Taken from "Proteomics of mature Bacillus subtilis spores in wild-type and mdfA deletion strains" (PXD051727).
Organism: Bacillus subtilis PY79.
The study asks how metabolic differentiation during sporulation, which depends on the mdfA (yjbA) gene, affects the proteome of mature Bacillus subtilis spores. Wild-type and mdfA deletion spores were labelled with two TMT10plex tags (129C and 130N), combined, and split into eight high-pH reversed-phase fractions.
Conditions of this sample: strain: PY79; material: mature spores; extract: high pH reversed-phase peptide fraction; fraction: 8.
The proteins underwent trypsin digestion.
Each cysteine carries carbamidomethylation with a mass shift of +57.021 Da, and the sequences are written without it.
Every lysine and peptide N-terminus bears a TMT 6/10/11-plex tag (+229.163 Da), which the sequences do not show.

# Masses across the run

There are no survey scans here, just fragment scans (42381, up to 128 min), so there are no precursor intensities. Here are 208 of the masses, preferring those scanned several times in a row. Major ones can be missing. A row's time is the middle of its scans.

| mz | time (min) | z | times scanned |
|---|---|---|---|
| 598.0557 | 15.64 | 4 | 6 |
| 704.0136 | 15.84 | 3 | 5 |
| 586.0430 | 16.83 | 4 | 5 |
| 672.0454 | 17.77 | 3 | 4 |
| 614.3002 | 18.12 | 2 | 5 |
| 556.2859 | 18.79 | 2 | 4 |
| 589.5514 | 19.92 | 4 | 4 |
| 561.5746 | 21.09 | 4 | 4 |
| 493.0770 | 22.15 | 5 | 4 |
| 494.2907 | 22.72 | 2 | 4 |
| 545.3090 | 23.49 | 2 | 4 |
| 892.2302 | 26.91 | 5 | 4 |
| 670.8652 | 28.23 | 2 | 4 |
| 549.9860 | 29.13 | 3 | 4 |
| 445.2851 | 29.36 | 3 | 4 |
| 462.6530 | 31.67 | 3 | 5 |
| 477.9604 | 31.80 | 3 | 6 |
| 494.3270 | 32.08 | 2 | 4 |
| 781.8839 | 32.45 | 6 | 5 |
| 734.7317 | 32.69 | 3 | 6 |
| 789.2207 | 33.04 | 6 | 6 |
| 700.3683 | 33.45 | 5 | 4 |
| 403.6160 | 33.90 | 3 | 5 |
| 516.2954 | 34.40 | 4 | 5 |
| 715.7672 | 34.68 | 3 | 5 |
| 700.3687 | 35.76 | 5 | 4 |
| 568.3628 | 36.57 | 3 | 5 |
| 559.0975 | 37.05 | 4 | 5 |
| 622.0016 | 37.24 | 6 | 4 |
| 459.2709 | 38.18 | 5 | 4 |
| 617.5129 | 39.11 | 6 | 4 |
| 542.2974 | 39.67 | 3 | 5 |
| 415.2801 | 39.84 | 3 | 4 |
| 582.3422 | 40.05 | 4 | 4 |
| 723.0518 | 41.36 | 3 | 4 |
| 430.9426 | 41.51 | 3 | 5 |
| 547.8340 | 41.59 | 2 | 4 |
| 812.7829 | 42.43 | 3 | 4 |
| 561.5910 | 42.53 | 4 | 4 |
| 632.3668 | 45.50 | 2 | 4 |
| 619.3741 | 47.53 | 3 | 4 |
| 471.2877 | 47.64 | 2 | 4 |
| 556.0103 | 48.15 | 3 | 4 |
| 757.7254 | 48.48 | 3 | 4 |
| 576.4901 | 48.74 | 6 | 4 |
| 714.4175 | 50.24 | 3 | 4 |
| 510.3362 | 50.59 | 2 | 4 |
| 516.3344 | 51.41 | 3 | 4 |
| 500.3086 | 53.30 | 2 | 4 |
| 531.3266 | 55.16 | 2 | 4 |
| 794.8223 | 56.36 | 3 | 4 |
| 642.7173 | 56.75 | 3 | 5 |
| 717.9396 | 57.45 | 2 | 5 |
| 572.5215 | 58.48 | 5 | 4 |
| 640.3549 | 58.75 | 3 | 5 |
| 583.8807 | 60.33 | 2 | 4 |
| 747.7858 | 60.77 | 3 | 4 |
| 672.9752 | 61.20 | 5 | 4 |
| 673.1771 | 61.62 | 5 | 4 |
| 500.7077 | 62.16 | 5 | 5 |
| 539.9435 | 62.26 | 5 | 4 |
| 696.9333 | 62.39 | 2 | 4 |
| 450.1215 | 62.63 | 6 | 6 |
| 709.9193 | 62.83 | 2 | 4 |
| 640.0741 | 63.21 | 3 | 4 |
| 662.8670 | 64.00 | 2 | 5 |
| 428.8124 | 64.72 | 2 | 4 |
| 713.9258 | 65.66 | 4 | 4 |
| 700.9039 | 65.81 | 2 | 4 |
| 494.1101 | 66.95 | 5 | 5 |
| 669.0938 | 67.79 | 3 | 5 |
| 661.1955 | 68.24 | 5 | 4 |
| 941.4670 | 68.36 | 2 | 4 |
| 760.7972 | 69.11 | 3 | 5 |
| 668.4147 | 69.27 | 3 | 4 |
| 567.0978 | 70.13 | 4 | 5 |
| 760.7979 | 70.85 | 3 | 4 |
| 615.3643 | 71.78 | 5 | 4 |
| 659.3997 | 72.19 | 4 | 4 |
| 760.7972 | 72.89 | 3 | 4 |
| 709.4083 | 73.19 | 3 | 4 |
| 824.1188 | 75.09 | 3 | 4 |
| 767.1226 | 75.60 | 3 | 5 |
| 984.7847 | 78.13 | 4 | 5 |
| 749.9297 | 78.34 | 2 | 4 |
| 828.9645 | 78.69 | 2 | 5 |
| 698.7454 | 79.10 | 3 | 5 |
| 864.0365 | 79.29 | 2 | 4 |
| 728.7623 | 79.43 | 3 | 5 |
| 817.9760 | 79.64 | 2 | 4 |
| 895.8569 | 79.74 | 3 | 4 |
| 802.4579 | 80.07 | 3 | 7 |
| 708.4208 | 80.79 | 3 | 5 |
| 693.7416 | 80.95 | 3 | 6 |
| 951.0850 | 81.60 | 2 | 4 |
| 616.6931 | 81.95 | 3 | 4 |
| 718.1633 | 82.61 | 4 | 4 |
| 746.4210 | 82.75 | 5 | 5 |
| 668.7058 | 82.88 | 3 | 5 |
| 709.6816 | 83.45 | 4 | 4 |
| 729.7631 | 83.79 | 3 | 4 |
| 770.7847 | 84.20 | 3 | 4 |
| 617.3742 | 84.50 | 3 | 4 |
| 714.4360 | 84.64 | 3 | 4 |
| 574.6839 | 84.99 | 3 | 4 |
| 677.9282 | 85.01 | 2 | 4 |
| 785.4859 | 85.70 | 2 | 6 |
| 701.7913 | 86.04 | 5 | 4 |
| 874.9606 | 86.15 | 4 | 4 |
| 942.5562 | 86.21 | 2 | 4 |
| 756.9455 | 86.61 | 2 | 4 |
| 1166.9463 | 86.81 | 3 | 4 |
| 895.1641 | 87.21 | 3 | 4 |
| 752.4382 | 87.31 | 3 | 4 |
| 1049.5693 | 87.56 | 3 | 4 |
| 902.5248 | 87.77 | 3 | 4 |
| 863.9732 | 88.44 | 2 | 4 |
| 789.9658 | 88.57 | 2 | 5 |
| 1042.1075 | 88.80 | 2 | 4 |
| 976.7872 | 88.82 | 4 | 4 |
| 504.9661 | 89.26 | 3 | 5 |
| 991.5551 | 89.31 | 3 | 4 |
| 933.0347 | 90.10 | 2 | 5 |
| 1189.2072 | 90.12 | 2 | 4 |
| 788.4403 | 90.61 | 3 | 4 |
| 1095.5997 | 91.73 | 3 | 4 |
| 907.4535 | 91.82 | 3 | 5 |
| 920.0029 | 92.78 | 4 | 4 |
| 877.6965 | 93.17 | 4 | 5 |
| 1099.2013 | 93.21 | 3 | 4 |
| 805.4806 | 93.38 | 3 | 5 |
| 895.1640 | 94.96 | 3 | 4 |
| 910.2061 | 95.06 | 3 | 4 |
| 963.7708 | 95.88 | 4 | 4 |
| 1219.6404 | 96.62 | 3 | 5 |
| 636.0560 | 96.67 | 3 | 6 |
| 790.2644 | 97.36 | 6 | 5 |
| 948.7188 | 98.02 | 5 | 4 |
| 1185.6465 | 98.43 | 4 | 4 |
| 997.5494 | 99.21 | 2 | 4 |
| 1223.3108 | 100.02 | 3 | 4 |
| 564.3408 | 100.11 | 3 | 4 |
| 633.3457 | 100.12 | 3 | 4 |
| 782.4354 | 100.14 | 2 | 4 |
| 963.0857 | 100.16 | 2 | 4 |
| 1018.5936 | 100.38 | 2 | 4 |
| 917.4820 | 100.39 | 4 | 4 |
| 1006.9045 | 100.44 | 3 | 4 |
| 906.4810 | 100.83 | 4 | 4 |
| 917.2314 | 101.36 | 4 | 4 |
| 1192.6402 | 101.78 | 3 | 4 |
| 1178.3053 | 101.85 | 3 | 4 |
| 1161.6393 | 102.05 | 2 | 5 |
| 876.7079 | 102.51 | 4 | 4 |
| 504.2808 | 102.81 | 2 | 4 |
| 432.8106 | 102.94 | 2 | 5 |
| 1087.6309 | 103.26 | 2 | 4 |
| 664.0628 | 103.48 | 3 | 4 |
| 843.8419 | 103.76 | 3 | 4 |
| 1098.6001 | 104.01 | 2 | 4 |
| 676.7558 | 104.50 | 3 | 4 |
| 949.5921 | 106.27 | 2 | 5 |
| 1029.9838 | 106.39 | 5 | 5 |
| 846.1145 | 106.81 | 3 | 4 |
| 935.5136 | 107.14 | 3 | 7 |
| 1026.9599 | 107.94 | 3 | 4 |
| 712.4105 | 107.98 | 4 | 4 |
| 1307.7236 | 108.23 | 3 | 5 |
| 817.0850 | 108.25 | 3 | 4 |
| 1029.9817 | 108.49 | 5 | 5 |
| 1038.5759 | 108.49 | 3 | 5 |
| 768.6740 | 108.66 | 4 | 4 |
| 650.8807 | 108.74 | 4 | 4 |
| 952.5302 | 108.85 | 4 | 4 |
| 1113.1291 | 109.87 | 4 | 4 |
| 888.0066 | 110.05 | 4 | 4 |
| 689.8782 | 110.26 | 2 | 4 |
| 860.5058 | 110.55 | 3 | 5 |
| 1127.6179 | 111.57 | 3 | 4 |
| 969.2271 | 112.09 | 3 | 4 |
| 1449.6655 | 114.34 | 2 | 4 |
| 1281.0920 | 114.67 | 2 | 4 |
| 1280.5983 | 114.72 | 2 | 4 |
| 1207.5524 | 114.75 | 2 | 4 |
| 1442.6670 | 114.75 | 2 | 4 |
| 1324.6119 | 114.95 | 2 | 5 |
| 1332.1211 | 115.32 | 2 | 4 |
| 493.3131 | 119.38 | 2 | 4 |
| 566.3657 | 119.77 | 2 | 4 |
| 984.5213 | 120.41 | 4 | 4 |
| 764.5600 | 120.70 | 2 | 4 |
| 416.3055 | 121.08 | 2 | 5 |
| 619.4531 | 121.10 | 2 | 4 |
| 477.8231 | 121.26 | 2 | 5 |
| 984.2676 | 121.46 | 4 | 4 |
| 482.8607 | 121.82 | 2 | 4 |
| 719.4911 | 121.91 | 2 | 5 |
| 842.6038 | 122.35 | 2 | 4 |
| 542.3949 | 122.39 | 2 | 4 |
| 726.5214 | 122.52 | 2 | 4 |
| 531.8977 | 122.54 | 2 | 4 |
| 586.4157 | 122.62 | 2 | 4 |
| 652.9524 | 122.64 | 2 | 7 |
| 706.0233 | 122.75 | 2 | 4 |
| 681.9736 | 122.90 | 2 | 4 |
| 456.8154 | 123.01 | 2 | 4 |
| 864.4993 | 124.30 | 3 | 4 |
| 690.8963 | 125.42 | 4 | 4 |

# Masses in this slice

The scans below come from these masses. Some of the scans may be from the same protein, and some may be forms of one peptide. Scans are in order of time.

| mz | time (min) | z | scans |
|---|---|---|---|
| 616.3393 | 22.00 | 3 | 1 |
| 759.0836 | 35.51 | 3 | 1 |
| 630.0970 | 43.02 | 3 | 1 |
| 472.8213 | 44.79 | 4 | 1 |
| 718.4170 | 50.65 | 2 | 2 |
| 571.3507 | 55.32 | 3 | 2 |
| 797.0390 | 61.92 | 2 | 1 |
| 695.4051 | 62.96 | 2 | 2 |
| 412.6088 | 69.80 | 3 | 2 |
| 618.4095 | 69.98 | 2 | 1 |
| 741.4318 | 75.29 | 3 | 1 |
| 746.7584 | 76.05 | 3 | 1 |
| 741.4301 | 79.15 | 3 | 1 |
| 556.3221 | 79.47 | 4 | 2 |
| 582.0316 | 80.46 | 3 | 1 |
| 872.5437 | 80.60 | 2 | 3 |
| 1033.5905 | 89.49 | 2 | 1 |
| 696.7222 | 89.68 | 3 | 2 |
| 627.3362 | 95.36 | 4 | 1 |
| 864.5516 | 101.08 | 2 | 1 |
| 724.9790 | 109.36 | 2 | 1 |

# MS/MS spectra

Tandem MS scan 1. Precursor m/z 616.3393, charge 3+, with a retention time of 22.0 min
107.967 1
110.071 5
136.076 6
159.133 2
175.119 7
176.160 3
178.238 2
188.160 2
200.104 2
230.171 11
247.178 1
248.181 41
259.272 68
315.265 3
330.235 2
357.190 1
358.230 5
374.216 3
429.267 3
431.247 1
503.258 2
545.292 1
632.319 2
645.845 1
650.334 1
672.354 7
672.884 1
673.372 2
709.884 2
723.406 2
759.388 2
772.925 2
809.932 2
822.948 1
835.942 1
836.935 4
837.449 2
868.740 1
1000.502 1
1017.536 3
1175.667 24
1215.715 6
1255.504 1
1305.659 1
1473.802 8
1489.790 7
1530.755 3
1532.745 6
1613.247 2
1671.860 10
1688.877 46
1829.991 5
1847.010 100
Peptide candidates: {"QAQDSVKEEAQR": "high"}
Source protein: Small ribosomal subunit protein uS2 (rpsB, P21464)
Fragment annotation:
precursor	1847.010
y8	1175.667
tag ion	230.171
b9	1473.802
y11	1489.790
b4	672.354
y1	175.119
b7	1215.715
b1	358.230
y3	374.216
b2	429.267
b5	759.388
a1	330.235
y4	503.258
y10²⁺	709.884
b10²⁺	772.925
b8²⁺	672.884
y9²⁺	645.845
y3-NH3	357.190

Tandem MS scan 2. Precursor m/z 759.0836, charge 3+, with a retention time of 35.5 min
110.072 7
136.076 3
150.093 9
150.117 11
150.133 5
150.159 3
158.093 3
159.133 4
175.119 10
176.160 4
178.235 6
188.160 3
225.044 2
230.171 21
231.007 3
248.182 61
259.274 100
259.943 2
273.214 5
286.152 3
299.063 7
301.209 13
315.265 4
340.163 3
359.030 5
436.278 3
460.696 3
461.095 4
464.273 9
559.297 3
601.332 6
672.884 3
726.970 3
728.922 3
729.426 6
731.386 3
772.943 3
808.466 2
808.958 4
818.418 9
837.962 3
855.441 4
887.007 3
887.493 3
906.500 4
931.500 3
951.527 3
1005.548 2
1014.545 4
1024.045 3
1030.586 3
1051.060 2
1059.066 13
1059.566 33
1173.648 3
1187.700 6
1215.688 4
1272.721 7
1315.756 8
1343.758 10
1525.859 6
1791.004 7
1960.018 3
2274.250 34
Peptide candidates: no confident match

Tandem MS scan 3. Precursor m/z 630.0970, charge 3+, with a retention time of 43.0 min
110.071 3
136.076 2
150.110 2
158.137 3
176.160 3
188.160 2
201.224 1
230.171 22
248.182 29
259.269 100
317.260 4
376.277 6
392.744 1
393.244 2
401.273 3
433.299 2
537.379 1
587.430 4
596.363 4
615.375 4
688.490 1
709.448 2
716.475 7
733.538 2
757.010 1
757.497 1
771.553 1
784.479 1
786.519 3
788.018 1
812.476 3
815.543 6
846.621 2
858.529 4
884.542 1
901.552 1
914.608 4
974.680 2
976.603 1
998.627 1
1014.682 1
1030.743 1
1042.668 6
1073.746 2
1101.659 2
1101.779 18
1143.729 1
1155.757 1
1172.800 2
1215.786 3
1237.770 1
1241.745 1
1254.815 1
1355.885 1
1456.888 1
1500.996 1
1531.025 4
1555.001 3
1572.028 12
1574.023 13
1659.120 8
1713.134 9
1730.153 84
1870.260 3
Peptide candidates: {"KEVVQLKK": "fairly high"}
Source protein: Small ribosomal subunit protein uS2 (rpsB, P21464)
Fragment annotation:
tag ion	230.171
b2	716.475
y1	376.277
b5	1042.668
b3	815.543
b4	914.608
b1	587.430
y2	733.538
y5	1073.746
y4	974.680
y3	846.621
b7²⁺	757.010
b6	1155.757
y5²⁺	537.379
a5	1014.682

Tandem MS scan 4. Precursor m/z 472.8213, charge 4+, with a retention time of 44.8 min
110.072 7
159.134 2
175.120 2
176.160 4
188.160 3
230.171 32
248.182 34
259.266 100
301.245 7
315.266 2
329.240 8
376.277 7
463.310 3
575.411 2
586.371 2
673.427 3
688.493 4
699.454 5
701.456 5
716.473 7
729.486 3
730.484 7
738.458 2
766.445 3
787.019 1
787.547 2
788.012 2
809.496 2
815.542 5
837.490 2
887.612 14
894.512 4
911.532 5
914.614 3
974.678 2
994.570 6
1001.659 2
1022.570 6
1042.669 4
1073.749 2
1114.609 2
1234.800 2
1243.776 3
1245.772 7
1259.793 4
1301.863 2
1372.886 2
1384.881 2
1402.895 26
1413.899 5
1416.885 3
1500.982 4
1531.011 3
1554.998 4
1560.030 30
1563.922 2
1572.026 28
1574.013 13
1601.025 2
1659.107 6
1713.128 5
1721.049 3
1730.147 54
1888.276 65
The same neutral mass as scan 3, at another charge, but 2 min later. Recurring here: that scan's b2, b3, b4, b5, y1, y4 and y5.
Peptide candidates: {"KEVVQLKK": "fairly high"}
Source protein: Small ribosomal subunit protein uS2 (rpsB, P21464)
Fragment annotation:
precursor	1888.276
tag ion	230.171
y1	376.277
b2	716.473
b3	815.542
b5	1042.669
b4	914.614
y4	974.678
y5	1073.749
y7	1301.863
a3	787.547

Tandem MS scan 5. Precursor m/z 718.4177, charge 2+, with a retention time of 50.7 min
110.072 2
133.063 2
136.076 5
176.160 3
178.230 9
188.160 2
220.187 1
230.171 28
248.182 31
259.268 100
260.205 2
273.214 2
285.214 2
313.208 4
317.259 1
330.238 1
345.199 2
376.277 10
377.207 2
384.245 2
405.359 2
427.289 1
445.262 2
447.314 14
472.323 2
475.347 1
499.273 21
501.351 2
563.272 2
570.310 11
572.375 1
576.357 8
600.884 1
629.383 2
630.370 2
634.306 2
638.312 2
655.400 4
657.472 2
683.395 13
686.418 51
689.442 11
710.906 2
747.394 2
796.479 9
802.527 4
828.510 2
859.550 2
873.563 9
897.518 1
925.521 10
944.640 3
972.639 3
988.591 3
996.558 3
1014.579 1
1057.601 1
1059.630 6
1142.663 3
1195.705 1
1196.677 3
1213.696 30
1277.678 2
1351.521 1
Peptide candidates: {"M[Oxidation]ADAILEAK": "high"}
Source protein: Small ribosomal subunit protein uS2 (rpsB, P21464)
Fragment annotation:
precursor-CH4SO²⁺	686.418
tag ion	230.171
b3-CH4SO	499.273
y2	447.314
b5-CH4SO	683.395
b4-CH4SO	570.310
y4	689.442
b7-CH4SO	925.521
y1	376.277
y6	873.563
b6-CH4SO	796.479
y3	576.357
y8	1059.630
y5	802.527
b8-CH4SO	996.558
y7	988.591
b1	377.207
b4	634.306
b5	747.394
b3	563.272
b2-CH4SO	384.245

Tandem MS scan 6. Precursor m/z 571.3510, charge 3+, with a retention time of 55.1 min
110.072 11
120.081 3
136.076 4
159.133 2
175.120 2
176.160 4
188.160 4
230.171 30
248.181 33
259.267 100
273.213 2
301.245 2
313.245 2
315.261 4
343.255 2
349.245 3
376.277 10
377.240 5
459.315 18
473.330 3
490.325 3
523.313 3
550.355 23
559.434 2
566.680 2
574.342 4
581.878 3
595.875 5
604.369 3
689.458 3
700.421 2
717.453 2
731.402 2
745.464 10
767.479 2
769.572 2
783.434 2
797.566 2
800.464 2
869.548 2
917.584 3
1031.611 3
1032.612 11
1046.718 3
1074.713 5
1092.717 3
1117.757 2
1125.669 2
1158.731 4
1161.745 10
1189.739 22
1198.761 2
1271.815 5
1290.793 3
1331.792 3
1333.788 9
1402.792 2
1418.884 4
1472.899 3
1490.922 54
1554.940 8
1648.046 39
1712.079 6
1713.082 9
Peptide candidates: {"FLGGIKDM[Oxidation]K": "fairly high"}
Source protein: Small ribosomal subunit protein uS2 (rpsB, P21464)
Fragment annotation:
tag ion	230.171
b7	1189.739
y2-CH4SO	459.315
a7	1161.745
y1	376.277
b1	377.240
y8-CH4SO	1271.815
b6	1074.713
y3-CH4SO	574.342
y7-CH4SO	1158.731
b4	604.369
imm(F)	120.081
b2	490.325
a1	349.245
a5	689.458
y2	523.313
a6	1046.718
b5	717.453

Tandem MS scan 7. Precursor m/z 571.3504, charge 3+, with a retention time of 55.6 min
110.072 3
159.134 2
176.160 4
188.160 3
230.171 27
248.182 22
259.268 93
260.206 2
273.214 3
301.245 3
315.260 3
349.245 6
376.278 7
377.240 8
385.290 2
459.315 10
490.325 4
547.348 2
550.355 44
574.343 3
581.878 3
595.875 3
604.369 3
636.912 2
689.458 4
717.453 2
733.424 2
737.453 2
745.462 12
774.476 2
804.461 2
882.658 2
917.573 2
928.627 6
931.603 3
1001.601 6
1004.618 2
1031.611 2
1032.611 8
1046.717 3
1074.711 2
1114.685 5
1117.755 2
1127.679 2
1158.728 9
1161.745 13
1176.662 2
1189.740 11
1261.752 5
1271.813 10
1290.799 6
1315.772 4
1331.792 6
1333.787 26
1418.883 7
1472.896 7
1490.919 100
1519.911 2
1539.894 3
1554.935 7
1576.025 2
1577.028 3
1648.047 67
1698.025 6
Same precursor as scan 6. The peaks in common include scan 6's b1, b2, b4, b5, b6, b7 and y1.
Peptide candidates: {"FLGGIKDM[Oxidation]K": "fairly high"}
Source protein: Small ribosomal subunit protein uS2 (rpsB, P21464)
Fragment annotation:
tag ion	230.171
a7	1161.745
b7	1189.740
y8-CH4SO	1271.813
y2-CH4SO	459.315
y7-CH4SO	1158.728
b1	377.240
y1	376.278
a1	349.245
b2	490.325
a5	689.458
b4	604.369
y4-CH4SO	931.603
a6	1046.717
y3-CH4SO	574.343
b5	717.453
b6	1074.711
b3	547.348

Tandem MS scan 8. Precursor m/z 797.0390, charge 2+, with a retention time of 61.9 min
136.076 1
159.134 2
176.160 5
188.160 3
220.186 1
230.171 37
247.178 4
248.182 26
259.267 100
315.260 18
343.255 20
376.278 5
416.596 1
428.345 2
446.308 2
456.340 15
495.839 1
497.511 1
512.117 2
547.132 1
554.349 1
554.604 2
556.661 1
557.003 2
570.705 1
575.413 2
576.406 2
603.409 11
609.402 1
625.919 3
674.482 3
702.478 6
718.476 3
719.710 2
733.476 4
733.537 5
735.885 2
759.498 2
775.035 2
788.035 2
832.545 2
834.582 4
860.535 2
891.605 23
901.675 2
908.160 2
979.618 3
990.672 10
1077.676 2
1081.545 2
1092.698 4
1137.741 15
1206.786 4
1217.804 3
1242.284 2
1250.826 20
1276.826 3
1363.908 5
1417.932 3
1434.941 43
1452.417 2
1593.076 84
Peptide candidates: {"ILFVGTKK": "high"}
Source protein: Small ribosomal subunit protein uS2 (rpsB, P21464)
Fragment annotation:
precursor	1593.076
tag ion	230.171
y4	891.605
b1	343.255
y7	1250.826
a1	315.260
y6	1137.741
b2	456.340
b3	603.409
y5	990.672
b4	702.478
y1	376.278
y2	733.537
y3	834.582
b7	1217.804
y7²⁺	625.919
a4	674.482
a3	575.413
precursor-H2O²⁺	788.035
y4²⁺	446.308
b5	759.498
a2	428.345
b7²⁺	609.402
y5²⁺	495.839

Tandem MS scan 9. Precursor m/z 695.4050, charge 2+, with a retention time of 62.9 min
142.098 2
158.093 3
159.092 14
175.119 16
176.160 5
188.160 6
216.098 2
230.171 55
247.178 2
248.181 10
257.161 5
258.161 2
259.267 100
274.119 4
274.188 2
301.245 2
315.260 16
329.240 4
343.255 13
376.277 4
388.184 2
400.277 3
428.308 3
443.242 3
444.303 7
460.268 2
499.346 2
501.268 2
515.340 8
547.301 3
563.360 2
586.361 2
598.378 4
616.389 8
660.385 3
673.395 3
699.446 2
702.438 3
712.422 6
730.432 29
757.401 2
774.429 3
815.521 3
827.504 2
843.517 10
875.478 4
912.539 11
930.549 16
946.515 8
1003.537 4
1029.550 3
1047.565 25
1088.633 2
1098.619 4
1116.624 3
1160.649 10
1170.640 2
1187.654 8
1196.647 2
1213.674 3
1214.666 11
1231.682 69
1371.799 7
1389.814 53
Peptide candidates: {"ITATNISWVR": "high"}
Source protein: tRNA-specific 2-thiouridylase MnmA (mnmA, O35020)
Fragment annotation:
tag ion	230.171
precursor	1389.814
b5	730.432
y9	1047.565
a1	315.260
y1	175.119
b7	930.549
imm(W)	159.092
b1	343.255
b7-H2O	912.539
b6	843.517
b4	616.389
b3	515.340
y8	946.515
b2	444.303
b5-H2O	712.422
y2-NH3	257.161
b4-H2O	598.378
b8-H2O	1098.619
y7	875.478
y4	547.301
y3-NH3	443.242
b8	1116.624
y9-H2O	1029.550
y5	660.385
a6	815.521
y6	774.429
y1-NH3	158.093
a5	702.438
y2	274.188
y3	460.268
a8	1088.633
internal TATN	388.184
y6-NH3	757.401

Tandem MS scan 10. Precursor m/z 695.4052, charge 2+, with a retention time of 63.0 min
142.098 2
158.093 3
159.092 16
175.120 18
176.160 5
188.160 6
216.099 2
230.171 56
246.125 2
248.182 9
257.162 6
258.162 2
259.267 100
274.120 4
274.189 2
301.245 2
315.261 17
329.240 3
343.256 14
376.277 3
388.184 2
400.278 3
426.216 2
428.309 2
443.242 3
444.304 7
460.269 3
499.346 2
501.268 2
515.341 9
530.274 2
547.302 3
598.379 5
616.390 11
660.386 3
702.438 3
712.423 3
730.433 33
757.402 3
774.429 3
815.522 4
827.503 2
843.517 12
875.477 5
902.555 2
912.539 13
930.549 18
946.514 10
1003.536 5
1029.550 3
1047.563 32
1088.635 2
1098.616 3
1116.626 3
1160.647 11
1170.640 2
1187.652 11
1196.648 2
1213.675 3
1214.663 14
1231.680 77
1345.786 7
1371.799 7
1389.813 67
The same precursor as scan 9 and at about the same time. Recurring here: scan 9's y2, y3, y4, y5, y6, y7, y8 and y9.
Peptide candidates: {"ITATNISWVR": "high"}
Source protein: tRNA-specific 2-thiouridylase MnmA (mnmA, O35020)
Fragment annotation:
precursor	1389.813
tag ion	230.171
b5	730.433
y9	1047.563
y1	175.120
b7	930.549
a1	315.261
imm(W)	159.092
b1	343.256
b7-H2O	912.539
b6	843.517
b4	616.390
y8	946.514
b3	515.341
b2	444.304
y2-NH3	257.162
b4-H2O	598.379
y7	875.477
a6	815.522
y6-NH3	757.402
a5	702.438
y4	547.302
y9-H2O	1029.550
b5-H2O	712.423
y3-NH3	443.242
y1-NH3	158.093
y5	660.386
y6	774.429
b8	1116.626
b8-H2O	1098.616
y3	460.269
internal TATN	388.184
y2	274.189
y4-NH3	530.274
a8	1088.635
a7	902.555

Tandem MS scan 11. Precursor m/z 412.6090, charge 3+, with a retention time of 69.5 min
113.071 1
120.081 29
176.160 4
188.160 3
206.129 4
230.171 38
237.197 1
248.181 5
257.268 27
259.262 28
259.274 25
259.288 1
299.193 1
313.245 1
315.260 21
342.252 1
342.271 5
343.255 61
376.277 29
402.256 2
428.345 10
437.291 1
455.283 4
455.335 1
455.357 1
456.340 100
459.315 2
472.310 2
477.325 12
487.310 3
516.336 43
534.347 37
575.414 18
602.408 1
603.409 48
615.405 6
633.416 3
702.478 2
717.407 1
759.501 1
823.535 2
Compared with scan 8, the neutral mass is about 357.26 Da lighter. Recurring here: scan 8's b1, b2, b3, b4, b5 and y1. Shifted by that mass: scan 8's y3 to 477.325 (y2 here), y4 to 534.347 (y3 here), y5 to 633.416 (y4 here).
Peptide candidates: {"ILFVGTK": "high"}
Source protein: Small ribosomal subunit protein uS2 (rpsB, P21464)
Fragment annotation:
b2	456.340
b1	343.255
b3	603.409
y3-H2O	516.336
tag ion	230.171
y3	534.347
y1	376.277
imm(F)	120.081
a1	315.260
a3	575.414
y2	477.325
a2	428.345
y4-H2O	615.405
y4	633.416
y2-H2O	459.315
b4	702.478
b5	759.501

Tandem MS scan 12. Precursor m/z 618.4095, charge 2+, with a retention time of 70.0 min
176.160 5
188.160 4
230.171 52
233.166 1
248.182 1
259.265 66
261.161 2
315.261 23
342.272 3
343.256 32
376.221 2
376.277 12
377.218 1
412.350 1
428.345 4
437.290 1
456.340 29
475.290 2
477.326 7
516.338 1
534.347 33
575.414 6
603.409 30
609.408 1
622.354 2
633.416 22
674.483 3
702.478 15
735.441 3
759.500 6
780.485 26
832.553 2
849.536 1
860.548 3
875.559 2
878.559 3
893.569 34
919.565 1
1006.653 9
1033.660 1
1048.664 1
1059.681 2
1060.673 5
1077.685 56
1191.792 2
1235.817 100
The same neutral mass as scan 11, in a different charge state and at about the same time. The peaks in common include that scan's b2, b3, b4, b5, y1, y2, y3 and y4.
Peptide candidates: {"ILFVGTK": "high"}
Source protein: Small ribosomal subunit protein uS2 (rpsB, P21464)
Fragment annotation:
precursor	1235.817
tag ion	230.171
y6	893.569
y3	534.347
b1	343.256
b3	603.409
b2	456.340
y5	780.485
a1	315.261
y4	633.416
b4	702.478
y1	376.277
y2	477.326
b5	759.500
a3	575.414
a2	428.345
a4	674.483
b6	860.548
y6-H2O	875.559
a6	832.553
internal LF	261.161
internal LF-CO	233.166
precursor-H2O²⁺	609.408
y3-H2O	516.338

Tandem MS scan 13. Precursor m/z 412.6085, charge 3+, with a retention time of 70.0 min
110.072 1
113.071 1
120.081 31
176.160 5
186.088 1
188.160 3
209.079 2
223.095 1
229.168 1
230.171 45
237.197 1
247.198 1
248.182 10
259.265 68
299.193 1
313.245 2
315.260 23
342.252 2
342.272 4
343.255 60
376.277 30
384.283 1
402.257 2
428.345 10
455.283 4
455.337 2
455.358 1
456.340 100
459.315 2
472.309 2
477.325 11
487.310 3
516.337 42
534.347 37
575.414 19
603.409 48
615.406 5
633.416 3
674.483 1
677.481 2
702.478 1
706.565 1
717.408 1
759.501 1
Same neutral mass as scan 12, in a different charge state and at about the same time. The peaks in common include that scan's b2, b3, b4, b5, y1, y2, y3 and y4.
Peptide candidates: {"ILFVGTK": "high"}
Source protein: Small ribosomal subunit protein uS2 (rpsB, P21464)
Fragment annotation:
b2	456.340
b1	343.255
b3	603.409
tag ion	230.171
y3-H2O	516.337
y3	534.347
imm(F)	120.081
y1	376.277
a1	315.260
a3	575.414
y2	477.325
a2	428.345
y4-H2O	615.406
y4	633.416
y2-H2O	459.315
b4	702.478
b5	759.501
a4	674.483

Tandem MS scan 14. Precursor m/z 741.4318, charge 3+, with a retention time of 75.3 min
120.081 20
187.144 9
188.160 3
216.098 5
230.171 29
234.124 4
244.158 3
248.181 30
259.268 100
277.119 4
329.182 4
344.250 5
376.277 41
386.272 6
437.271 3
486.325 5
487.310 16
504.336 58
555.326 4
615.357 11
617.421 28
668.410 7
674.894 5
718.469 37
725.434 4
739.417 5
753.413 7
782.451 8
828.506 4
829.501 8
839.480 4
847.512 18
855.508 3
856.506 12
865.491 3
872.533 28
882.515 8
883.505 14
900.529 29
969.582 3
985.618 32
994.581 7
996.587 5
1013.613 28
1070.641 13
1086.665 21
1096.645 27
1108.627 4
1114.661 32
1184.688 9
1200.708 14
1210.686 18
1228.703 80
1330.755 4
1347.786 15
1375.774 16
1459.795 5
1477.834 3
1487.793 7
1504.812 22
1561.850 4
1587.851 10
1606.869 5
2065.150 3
Peptide candidates: {"RWLGGTLTNFETIQK": "high"}
Source protein: Small ribosomal subunit protein uS2 (rpsB, P21464)
Fragment annotation:
b9	1228.703
y2	504.336
y1	376.277
y4	718.469
a7	985.618
b8	1114.661
b6	900.529
tag ion	230.171
a6	872.533
b7	1013.613
y3	617.421
b8-H2O	1096.645
b11	1504.812
a8	1086.665
imm(F)	120.081
b9-H2O	1210.686
y5	847.512
y2-NH3	487.310
b10	1375.774
a10	1347.786
b6-NH3	883.505
a9	1200.708
b12-H2O	1587.851
b5-NH3	782.451
b6-H2O	882.515
y5-H2O	829.501
y6	994.581
b11-NH3	1487.793
b3-NH3	668.410
b1	386.272
b7-NH3	996.587
internal TN	216.098
y2-H2O	486.325
b4-NH3	725.434
y7	1108.627
internal FE	277.119
b2-NH3	555.326
internal LTN	329.182
y2-NH3²⁺	244.158

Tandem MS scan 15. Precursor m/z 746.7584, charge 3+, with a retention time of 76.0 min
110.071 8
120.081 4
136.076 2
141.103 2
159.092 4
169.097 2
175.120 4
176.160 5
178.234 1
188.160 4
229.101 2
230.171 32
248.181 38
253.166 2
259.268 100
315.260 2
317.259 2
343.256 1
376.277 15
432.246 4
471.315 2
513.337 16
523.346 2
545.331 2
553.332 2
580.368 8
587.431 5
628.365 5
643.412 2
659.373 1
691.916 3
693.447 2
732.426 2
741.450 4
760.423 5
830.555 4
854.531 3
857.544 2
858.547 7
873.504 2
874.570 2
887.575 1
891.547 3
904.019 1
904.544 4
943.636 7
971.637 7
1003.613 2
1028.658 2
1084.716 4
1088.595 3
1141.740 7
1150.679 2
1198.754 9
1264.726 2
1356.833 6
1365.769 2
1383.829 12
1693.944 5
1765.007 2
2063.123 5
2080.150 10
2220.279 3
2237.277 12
Peptide candidates: {"W[Oxidation]LGGTLTNFETIQKR": "low"}
Source protein: Small ribosomal subunit protein uS2 (rpsB, P21464), if the peptide is right
Fragment annotation:
tag ion	230.171
y13	1693.944
b5	760.423
b1	432.246
imm(W)	159.092
y1	175.120
imm(F)	120.081
b8	1088.595
y5-NH3	857.544
y9	1365.769
y7	1150.679
b6	873.504
a5	732.426
y5	874.570
b2	545.331
y6	1003.613
y3-NH3	643.412
y8	1264.726
y14²⁺	904.019
b4	659.373

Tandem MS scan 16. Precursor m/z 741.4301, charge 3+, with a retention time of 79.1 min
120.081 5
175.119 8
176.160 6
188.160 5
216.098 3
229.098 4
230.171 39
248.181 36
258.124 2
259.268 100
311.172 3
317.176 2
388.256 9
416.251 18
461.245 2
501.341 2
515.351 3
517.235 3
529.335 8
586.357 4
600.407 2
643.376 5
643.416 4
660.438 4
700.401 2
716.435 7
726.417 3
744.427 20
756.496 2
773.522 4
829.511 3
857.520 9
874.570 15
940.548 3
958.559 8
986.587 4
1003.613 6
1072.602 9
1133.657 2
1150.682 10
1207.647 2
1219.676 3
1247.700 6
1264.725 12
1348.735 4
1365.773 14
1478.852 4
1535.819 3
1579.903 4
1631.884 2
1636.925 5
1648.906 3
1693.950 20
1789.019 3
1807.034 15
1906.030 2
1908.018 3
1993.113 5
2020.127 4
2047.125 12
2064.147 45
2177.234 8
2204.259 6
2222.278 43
Peptide candidates: {"WLGGTLTNFETIQKR": "high"}
Source protein: Small ribosomal subunit protein uS2 (rpsB, P21464)
Fragment annotation:
precursor	2222.278
tag ion	230.171
y13	1693.950
b5	744.427
b1	416.251
y14	1807.034
y5	874.570
y9	1365.773
y8	1264.725
y7	1150.682
a1	388.256
b8	1072.602
b2	529.335
b7	958.559
y1	175.119
a5	716.435
y6	1003.613
y8-NH3	1247.700
imm(F)	120.081
y12	1636.925
b4	643.376
y10	1478.852
b3	586.357
y3	660.438
y3-NH3	643.416
y6-NH3	986.587
y4	773.522
y11	1579.903
b9	1219.676
internal TN	216.098
y2-NH3	515.351
b7-H2O	940.548
b5-H2O	726.417
y14-H2O	1789.019
a2	501.341
y4-NH3	756.496
y7-NH3	1133.657

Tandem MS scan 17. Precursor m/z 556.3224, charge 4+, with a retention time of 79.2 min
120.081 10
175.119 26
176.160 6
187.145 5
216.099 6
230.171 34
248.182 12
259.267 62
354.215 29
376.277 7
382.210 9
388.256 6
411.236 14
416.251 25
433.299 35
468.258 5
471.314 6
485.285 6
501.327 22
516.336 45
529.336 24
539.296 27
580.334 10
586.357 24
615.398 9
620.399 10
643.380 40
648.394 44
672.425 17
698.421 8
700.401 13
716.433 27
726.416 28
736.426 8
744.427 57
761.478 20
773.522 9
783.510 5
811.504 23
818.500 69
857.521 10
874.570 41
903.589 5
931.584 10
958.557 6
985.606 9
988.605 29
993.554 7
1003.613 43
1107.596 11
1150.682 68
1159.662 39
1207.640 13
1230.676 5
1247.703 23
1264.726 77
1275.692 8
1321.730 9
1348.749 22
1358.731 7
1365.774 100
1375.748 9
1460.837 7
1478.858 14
Same neutral mass as scan 16, at another charge and at about the same time. The peaks in common include that scan's y1, y4, y5, y6, y7, y8, y9 and y10.
Peptide candidates: {"WLGGTLTNFETIQKR": "high"}
Source protein: Small ribosomal subunit protein uS2 (rpsB, P21464)
Fragment annotation:
y9	1365.774
y8	1264.726
y7	1150.682
b5	744.427
y6	1003.613
y5	874.570
b4	643.380
tag ion	230.171
b5-H2O	726.416
a5	716.433
y1	175.119
b1	416.251
b3	586.357
b2	529.336
y8-NH3	1247.703
y9-NH3	1348.749
y10	1478.858
imm(F)	120.081
y6-H2O	985.606
y4	773.522
y10-H2O	1460.837
internal TN	216.099
a1	388.256
b7	958.557
Looks chimeric with: TIGFIGLGVM[Oxidation]GK, 3+, precursor 556.34. Ions: y1 376.277, y2 433.299, b3 501.327, y3 580.334, b4 648.394, y5 736.426, b5 761.478, b6 818.500, b7 931.584, b8 988.605

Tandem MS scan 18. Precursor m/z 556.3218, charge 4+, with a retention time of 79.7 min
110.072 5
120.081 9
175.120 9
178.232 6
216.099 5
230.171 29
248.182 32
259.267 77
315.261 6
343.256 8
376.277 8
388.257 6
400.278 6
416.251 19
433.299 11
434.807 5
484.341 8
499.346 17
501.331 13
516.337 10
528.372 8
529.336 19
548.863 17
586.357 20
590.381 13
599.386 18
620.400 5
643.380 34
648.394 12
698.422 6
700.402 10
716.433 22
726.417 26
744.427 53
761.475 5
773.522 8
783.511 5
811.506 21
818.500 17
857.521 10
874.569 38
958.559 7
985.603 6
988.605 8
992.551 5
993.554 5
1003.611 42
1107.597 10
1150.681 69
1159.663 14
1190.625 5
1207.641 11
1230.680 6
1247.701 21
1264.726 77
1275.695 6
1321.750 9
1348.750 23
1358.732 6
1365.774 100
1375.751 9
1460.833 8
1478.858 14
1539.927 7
The same precursor as scan 17. Recurring here: that scan's y1, y4, y5, y6, y7, y8, y9 and y10.
Peptide candidates: {"WLGGTLTNFETIQKR": "high"}
Source protein: Small ribosomal subunit protein uS2 (rpsB, P21464)
Fragment annotation:
y9	1365.774
y8	1264.726
y7	1150.681
b5	744.427
y6	1003.611
y5	874.569
b4	643.380
tag ion	230.171
b5-H2O	726.417
y9-NH3	1348.750
a5	716.433
y8-NH3	1247.701
b3	586.357
b2	529.336
b1	416.251
y10	1478.858
imm(F)	120.081
y1	175.120
y4	773.522
b7	958.559
y6-H2O	985.603
a1	388.257
internal TN	216.099

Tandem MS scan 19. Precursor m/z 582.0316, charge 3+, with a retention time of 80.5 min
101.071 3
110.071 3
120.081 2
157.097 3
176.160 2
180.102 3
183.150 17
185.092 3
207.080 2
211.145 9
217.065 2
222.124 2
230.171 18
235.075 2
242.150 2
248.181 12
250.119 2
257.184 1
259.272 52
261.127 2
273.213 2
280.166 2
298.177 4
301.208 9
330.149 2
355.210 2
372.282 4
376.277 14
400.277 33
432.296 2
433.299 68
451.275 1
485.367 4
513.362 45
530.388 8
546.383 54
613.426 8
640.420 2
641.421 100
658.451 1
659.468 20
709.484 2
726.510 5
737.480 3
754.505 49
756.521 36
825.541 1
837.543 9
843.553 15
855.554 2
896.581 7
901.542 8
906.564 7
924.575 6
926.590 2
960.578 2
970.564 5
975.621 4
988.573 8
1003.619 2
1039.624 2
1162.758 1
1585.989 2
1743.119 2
Peptide candidates: {"AVIQLM[Oxidation]SPLLGK": "high"}
Source protein: Uncharacterized protein YlbA (ylbA, O34743)
Fragment annotation:
b4	641.421
y2	433.299
y3	546.383
b5	754.505
b3	513.362
y5	756.521
b2	400.277
y4	659.468
tag ion	230.171
internal PL-CO	183.150
y6	843.553
y1	376.277
b6-CH4SO	837.543
b1	301.208
internal PL	211.145
b7	988.573
b6	901.542
a4	613.426
b7-CH4SO	924.575
b7-H2O	970.564
a5	726.510
a2	372.282
internal SPL	298.177
a3	485.367
imm(Q)	101.071
b5-NH3	737.480
internal SP	185.092
internal SP-CO	157.097
internal M[Oxidation]S-H2O	217.065
internal SPL-H2O	280.166
y7-CH4SO	926.590
internal M[Oxidation]S	235.075
a1	273.213
internal IQ	242.150
internal LM[Oxidation]	261.127
a7	960.578
internal M[Oxidation]S-CO	207.080
y6-H2O	825.541

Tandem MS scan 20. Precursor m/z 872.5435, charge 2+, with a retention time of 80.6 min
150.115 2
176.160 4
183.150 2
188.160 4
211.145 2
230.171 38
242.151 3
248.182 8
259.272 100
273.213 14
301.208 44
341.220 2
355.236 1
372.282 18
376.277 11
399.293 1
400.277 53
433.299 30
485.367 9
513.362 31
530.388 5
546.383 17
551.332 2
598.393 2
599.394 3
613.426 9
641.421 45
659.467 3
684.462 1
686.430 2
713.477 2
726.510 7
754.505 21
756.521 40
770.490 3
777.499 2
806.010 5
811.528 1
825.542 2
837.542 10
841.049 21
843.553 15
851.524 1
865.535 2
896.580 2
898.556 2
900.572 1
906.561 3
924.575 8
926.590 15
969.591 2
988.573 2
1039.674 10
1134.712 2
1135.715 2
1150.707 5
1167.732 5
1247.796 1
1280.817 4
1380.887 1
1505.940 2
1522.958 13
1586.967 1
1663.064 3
Same neutral mass as scan 19, at another charge and at about the same time. Recurring here: that scan's b5, b7, y1, y2, y3, y4, y5 and y6.
Peptide candidates: {"AVIQLM[Oxidation]SPLLGK": "high"}
Source protein: Uncharacterized protein YlbA (ylbA, O34743)
Fragment annotation:
b2	400.277
b4	641.421
b1	301.208
y5	756.521
tag ion	230.171
b3	513.362
y2	433.299
b5	754.505
a2	372.282
y3	546.383
y6	843.553
y7-CH4SO	926.590
a1	273.213
y1	376.277
y8-CH4SO	1039.674
b6-CH4SO	837.542
a3	485.367
a4	613.426
b7-CH4SO	924.575
a5	726.510
y9-CH4SO	1167.732
y10-CH4SO	1280.817
internal IQ	242.151
y4	659.467
b9-CH4SO+i	1135.715
internal VIQ	341.220
b7	988.573
b9-CH4SO	1134.712
internal PL	211.145
internal PL-CO	183.150
y6-H2O	825.542
b10-CH4SO	1247.796
internal IQL	355.236

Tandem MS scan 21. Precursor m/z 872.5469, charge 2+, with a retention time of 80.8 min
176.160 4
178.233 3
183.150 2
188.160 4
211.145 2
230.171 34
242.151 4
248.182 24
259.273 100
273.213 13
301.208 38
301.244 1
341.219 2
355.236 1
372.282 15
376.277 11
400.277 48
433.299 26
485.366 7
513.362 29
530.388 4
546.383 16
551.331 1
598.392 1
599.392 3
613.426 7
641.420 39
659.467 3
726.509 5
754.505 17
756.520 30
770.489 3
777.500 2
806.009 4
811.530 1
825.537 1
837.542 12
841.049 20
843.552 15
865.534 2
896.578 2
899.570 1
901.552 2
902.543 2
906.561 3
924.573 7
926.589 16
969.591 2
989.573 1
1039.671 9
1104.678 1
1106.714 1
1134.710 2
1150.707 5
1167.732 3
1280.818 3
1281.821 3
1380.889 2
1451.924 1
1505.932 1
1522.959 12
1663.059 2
The same neutral mass as scan 19, in a different charge state and at about the same time. Shared peaks include scan 19's b4, b5, y1, y2, y3, y4, y5 and y6.
Peptide candidates: {"AVIQLM[Oxidation]SPLLGK": "high"}
Source protein: Uncharacterized protein YlbA (ylbA, O34743)
Fragment annotation:
b2	400.277
b4	641.420
b1	301.208
tag ion	230.171
y5	756.520
b3	513.362
y2	433.299
b5	754.505
y7-CH4SO	926.589
y3	546.383
a2	372.282
y6	843.552
a1	273.213
b6-CH4SO	837.542
y1	376.277
y8-CH4SO	1039.671
a3	485.366
a4	613.426
b7-CH4SO	924.573
a5	726.509
internal IQ	242.151
y10-CH4SO+i	1281.821
y9-CH4SO	1167.732
y4	659.467
y10-CH4SO	1280.818
b9-CH4SO	1134.710
internal PL-CO	183.150
internal VIQ	341.219
internal PL	211.145
y6-H2O	825.537
internal IQL	355.236

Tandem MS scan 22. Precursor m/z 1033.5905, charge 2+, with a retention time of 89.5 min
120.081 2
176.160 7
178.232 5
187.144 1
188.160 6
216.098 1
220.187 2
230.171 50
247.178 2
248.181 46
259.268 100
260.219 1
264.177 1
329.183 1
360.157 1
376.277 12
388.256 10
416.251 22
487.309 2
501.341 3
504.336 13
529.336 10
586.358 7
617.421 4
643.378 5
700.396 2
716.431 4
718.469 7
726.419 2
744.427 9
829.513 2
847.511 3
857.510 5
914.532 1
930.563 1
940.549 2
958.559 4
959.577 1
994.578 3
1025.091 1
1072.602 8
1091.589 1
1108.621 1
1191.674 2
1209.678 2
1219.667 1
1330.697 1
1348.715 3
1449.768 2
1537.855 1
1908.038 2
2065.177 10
Relative to scan 18, the neutral mass is about 156.09 Da lighter. The peaks in common include that scan's b1, b2, b3, b4, b5 and b7. Moved by the same mass: that scan's y4 to 617.421 (y3 here), y5 to 718.469 (y4 here), y6 to 847.511 (y5 here), y7 to 994.578 (y6 here), y8 to 1108.621 (y7 here).
Peptide candidates: {"WLGGTLTNFETIQK": "high"}
Source protein: Small ribosomal subunit protein uS2 (rpsB, P21464)
Fragment annotation:
tag ion	230.171
b1	416.251
y2	504.336
y1	376.277
b2	529.336
a1	388.256
b5	744.427
b8	1072.602
b3	586.358
y4	718.469
b6	857.510
b4	643.378
a5	716.431
b7	958.559
y3	617.421
y5	847.511
y6	994.578
a2	501.341
b10	1348.715
y2-NH3	487.309
y8	1209.678
a6	829.513
imm(F)	120.081
b7-H2O	940.549
b11	1449.768
a9	1191.674
b5-H2O	726.419
y7	1108.621
y12	1537.855
b10-H2O	1330.697
b9	1219.667
y7-NH3	1091.589
internal LTN	329.183
internal GGT	216.098
a7	930.563

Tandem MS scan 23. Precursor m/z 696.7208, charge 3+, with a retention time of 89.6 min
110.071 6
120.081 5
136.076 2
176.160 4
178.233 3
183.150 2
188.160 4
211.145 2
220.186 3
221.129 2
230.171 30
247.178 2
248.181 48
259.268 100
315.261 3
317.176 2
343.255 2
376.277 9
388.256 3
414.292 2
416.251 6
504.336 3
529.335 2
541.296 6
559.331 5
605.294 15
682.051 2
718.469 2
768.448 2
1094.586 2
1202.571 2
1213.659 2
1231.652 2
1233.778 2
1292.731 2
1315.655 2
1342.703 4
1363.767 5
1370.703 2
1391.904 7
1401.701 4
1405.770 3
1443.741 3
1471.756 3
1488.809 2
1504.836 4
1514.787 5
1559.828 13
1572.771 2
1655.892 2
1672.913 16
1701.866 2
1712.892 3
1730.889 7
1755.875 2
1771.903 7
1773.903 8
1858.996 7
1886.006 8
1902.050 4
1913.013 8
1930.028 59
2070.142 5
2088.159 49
Peptide candidates: {"WLGGTLTNFETIQK plus a sodium ion in place of a proton (+21.982 Da), site not determined": "low"}
Source protein: Small ribosomal subunit protein uS2 (rpsB, P21464), if the peptide is right
Fragment annotation:
precursor	2088.159
tag ion	230.171
y13	1672.913
y12	1559.828
y1	376.277
b1	416.251
imm(F)	120.081
a10	1342.703
a11	1443.741
b11	1471.756
a1	388.256
b13	1712.892
y2	504.336
y13-NH3	1655.892
b10	1370.703
y4	718.469
y8	1231.652
b2	529.335

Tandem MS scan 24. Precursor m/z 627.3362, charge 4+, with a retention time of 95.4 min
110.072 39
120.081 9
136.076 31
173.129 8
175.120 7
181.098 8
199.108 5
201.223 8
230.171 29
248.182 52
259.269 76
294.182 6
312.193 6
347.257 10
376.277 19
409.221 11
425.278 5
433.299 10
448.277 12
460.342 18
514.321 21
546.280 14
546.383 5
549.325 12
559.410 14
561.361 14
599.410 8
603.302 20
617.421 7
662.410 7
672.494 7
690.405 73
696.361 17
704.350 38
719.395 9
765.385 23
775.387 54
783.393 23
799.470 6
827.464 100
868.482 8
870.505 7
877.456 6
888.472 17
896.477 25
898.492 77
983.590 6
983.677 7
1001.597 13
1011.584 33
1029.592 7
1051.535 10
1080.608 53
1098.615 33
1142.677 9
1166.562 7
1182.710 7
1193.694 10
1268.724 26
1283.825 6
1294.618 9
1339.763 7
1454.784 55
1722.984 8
Peptide candidates: {"AFLEHALSLGADYLATGHYAR as its M+1 isotope": "high"}
Source protein: tRNA-specific 2-thiouridylase MnmA (mnmA, O35020)
Fragment annotation:
b5	827.464
b4	690.405
b12	1454.784
y7	775.387
b8-H2O	1080.608
imm(H)	110.072
y6	704.350
b7	1011.584
b8	1098.615
imm(Y)	136.076
tag ion	230.171
b10	1268.724
y5	603.302
y8	888.472
b3	561.361
y4	546.280
b2	448.277
y3	409.221
b9-H2O	1193.694
y9	1051.535
imm(F)	120.081
y12	1294.618
b11	1339.763
y1	175.120
a4	662.410
y10	1166.562
a7	983.590
a5	799.470

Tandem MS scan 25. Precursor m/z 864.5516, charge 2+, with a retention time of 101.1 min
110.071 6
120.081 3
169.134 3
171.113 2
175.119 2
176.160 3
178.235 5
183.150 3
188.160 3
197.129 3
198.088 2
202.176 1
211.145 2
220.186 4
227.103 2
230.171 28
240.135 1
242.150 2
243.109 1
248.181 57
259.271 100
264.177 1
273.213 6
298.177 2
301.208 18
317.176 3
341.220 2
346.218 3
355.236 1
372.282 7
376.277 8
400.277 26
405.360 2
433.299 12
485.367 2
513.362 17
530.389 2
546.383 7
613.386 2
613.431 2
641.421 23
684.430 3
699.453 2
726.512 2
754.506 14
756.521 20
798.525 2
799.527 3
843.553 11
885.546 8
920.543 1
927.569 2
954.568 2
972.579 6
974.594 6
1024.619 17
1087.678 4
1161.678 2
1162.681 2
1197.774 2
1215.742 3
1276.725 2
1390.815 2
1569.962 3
Relative to scan 20, this peptide measures about 15.98 Da lighter. Shared peaks include that scan's b3, b4, b5, y1, y2, y3, y5 and y6. Moved by the same mass: that scan's b7 to 972.579.
Peptide candidates: {"AVIQLMSPLLGK": "fairly high"}
Source protein: Uncharacterized protein YlbA (ylbA, O34743)
Fragment annotation:
tag ion	230.171
b2	400.277
b4	641.421
y5	756.521
b1	301.208
b3	513.362
b5	754.506
y2	433.299
y6	843.553
b6	885.546
y1	376.277
a2	372.282
y3	546.383
y7	974.594
b7	972.579
a1	273.213
y8	1087.678
y9	1215.742
internal PL-CO	183.150
a5	726.512
internal SPL	298.177
internal LG	171.113
internal IQ	242.150
b7-H2O	954.568
internal PL	211.145
a3	485.367
internal VIQ	341.220
internal IQL	355.236

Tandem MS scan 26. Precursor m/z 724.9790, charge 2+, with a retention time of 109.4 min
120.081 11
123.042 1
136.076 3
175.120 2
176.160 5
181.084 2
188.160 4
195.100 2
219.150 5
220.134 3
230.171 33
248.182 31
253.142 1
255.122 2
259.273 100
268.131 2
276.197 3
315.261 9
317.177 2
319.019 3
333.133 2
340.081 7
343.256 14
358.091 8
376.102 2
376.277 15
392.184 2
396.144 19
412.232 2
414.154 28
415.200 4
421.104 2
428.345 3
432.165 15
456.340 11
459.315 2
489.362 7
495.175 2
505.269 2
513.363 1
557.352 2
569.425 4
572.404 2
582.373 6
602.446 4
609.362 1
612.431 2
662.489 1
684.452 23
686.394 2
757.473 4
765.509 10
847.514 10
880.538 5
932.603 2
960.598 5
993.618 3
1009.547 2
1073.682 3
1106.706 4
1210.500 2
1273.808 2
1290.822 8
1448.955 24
Peptide candidates: {"LLIDYLLK": "high"}
Source protein: L-aspartate oxidase (nadB, P38032)
Fragment annotation:
tag ion	230.171
precursor	1448.955
b4	684.452
y1	376.277
b1	343.256
b2	456.340
y4	765.509
b5	847.514
a1	315.261
y2	489.362
y5	880.538
b6	960.598
b3	569.425
y7	1106.706
y3	602.446
b7	1073.682
a2	428.345
y6	993.618
imm(Y)	136.076
internal IDY	392.184
a6	932.603
internal LIDY	505.269

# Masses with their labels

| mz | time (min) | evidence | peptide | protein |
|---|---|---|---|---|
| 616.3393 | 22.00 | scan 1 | QAQDSVKEEAQR | rpsB |
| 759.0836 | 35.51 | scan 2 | unassigned | - |
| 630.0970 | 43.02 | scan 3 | KEVVQLKK | rpsB |
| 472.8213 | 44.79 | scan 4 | KEVVQLKK | rpsB |
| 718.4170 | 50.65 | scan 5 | M[Oxidation]ADAILEAK | rpsB |
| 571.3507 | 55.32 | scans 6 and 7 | FLGGIKDM[Oxidation]K | rpsB |
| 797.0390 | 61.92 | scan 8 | ILFVGTKK | rpsB |
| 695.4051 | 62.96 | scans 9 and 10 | ITATNISWVR | mnmA |
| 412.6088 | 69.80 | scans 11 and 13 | ILFVGTK | rpsB |
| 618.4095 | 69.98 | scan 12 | ILFVGTK | rpsB |
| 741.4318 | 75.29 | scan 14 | RWLGGTLTNFETIQK | rpsB |
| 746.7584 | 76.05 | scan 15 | W[Oxidation]LGGTLTNFETIQKR (only a guess) | rpsB, if the peptide is right |
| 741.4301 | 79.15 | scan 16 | WLGGTLTNFETIQKR | rpsB |
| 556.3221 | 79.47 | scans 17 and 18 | WLGGTLTNFETIQKR | rpsB |
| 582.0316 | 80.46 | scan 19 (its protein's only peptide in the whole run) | AVIQLM[Oxidation]SPLLGK | ylbA (rests on one peptide) |
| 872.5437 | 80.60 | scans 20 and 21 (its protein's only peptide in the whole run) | AVIQLM[Oxidation]SPLLGK | ylbA (rests on one peptide) |
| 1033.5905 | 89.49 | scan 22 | WLGGTLTNFETIQK | rpsB |
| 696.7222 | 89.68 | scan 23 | WLGGTLTNFETIQK with a sodium ion in place of a proton (+21.982 Da); the site is not settled (only a guess) | rpsB, if the peptide is right |
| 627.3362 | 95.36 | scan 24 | AFLEHALSLGADYLATGHYAR as its M+1 isotope | mnmA |
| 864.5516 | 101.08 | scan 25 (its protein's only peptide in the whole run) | AVIQLMSPLLGK | ylbA (rests on one peptide) |
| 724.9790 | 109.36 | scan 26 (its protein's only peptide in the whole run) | LLIDYLLK | nadB (rests on one peptide) |

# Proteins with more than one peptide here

- Scans 1, 3, 4, 5, 6, 7, 8, 11, 12, 13, 14, 16, 17, 18 and 22: 9 peptides of Small ribosomal subunit protein uS2 (rpsB, P21464). These scans cover residues 67-86, 95-110, 132-139, 147-155 and 217-225 of its 246 residues. Scans 15 and 23 may belong here too.
- Scans 9, 10 and 24: 2 peptides of tRNA-specific 2-thiouridylase MnmA (mnmA, O35020). These scans cover residues 112-132 and 284-293 of its 371 residues.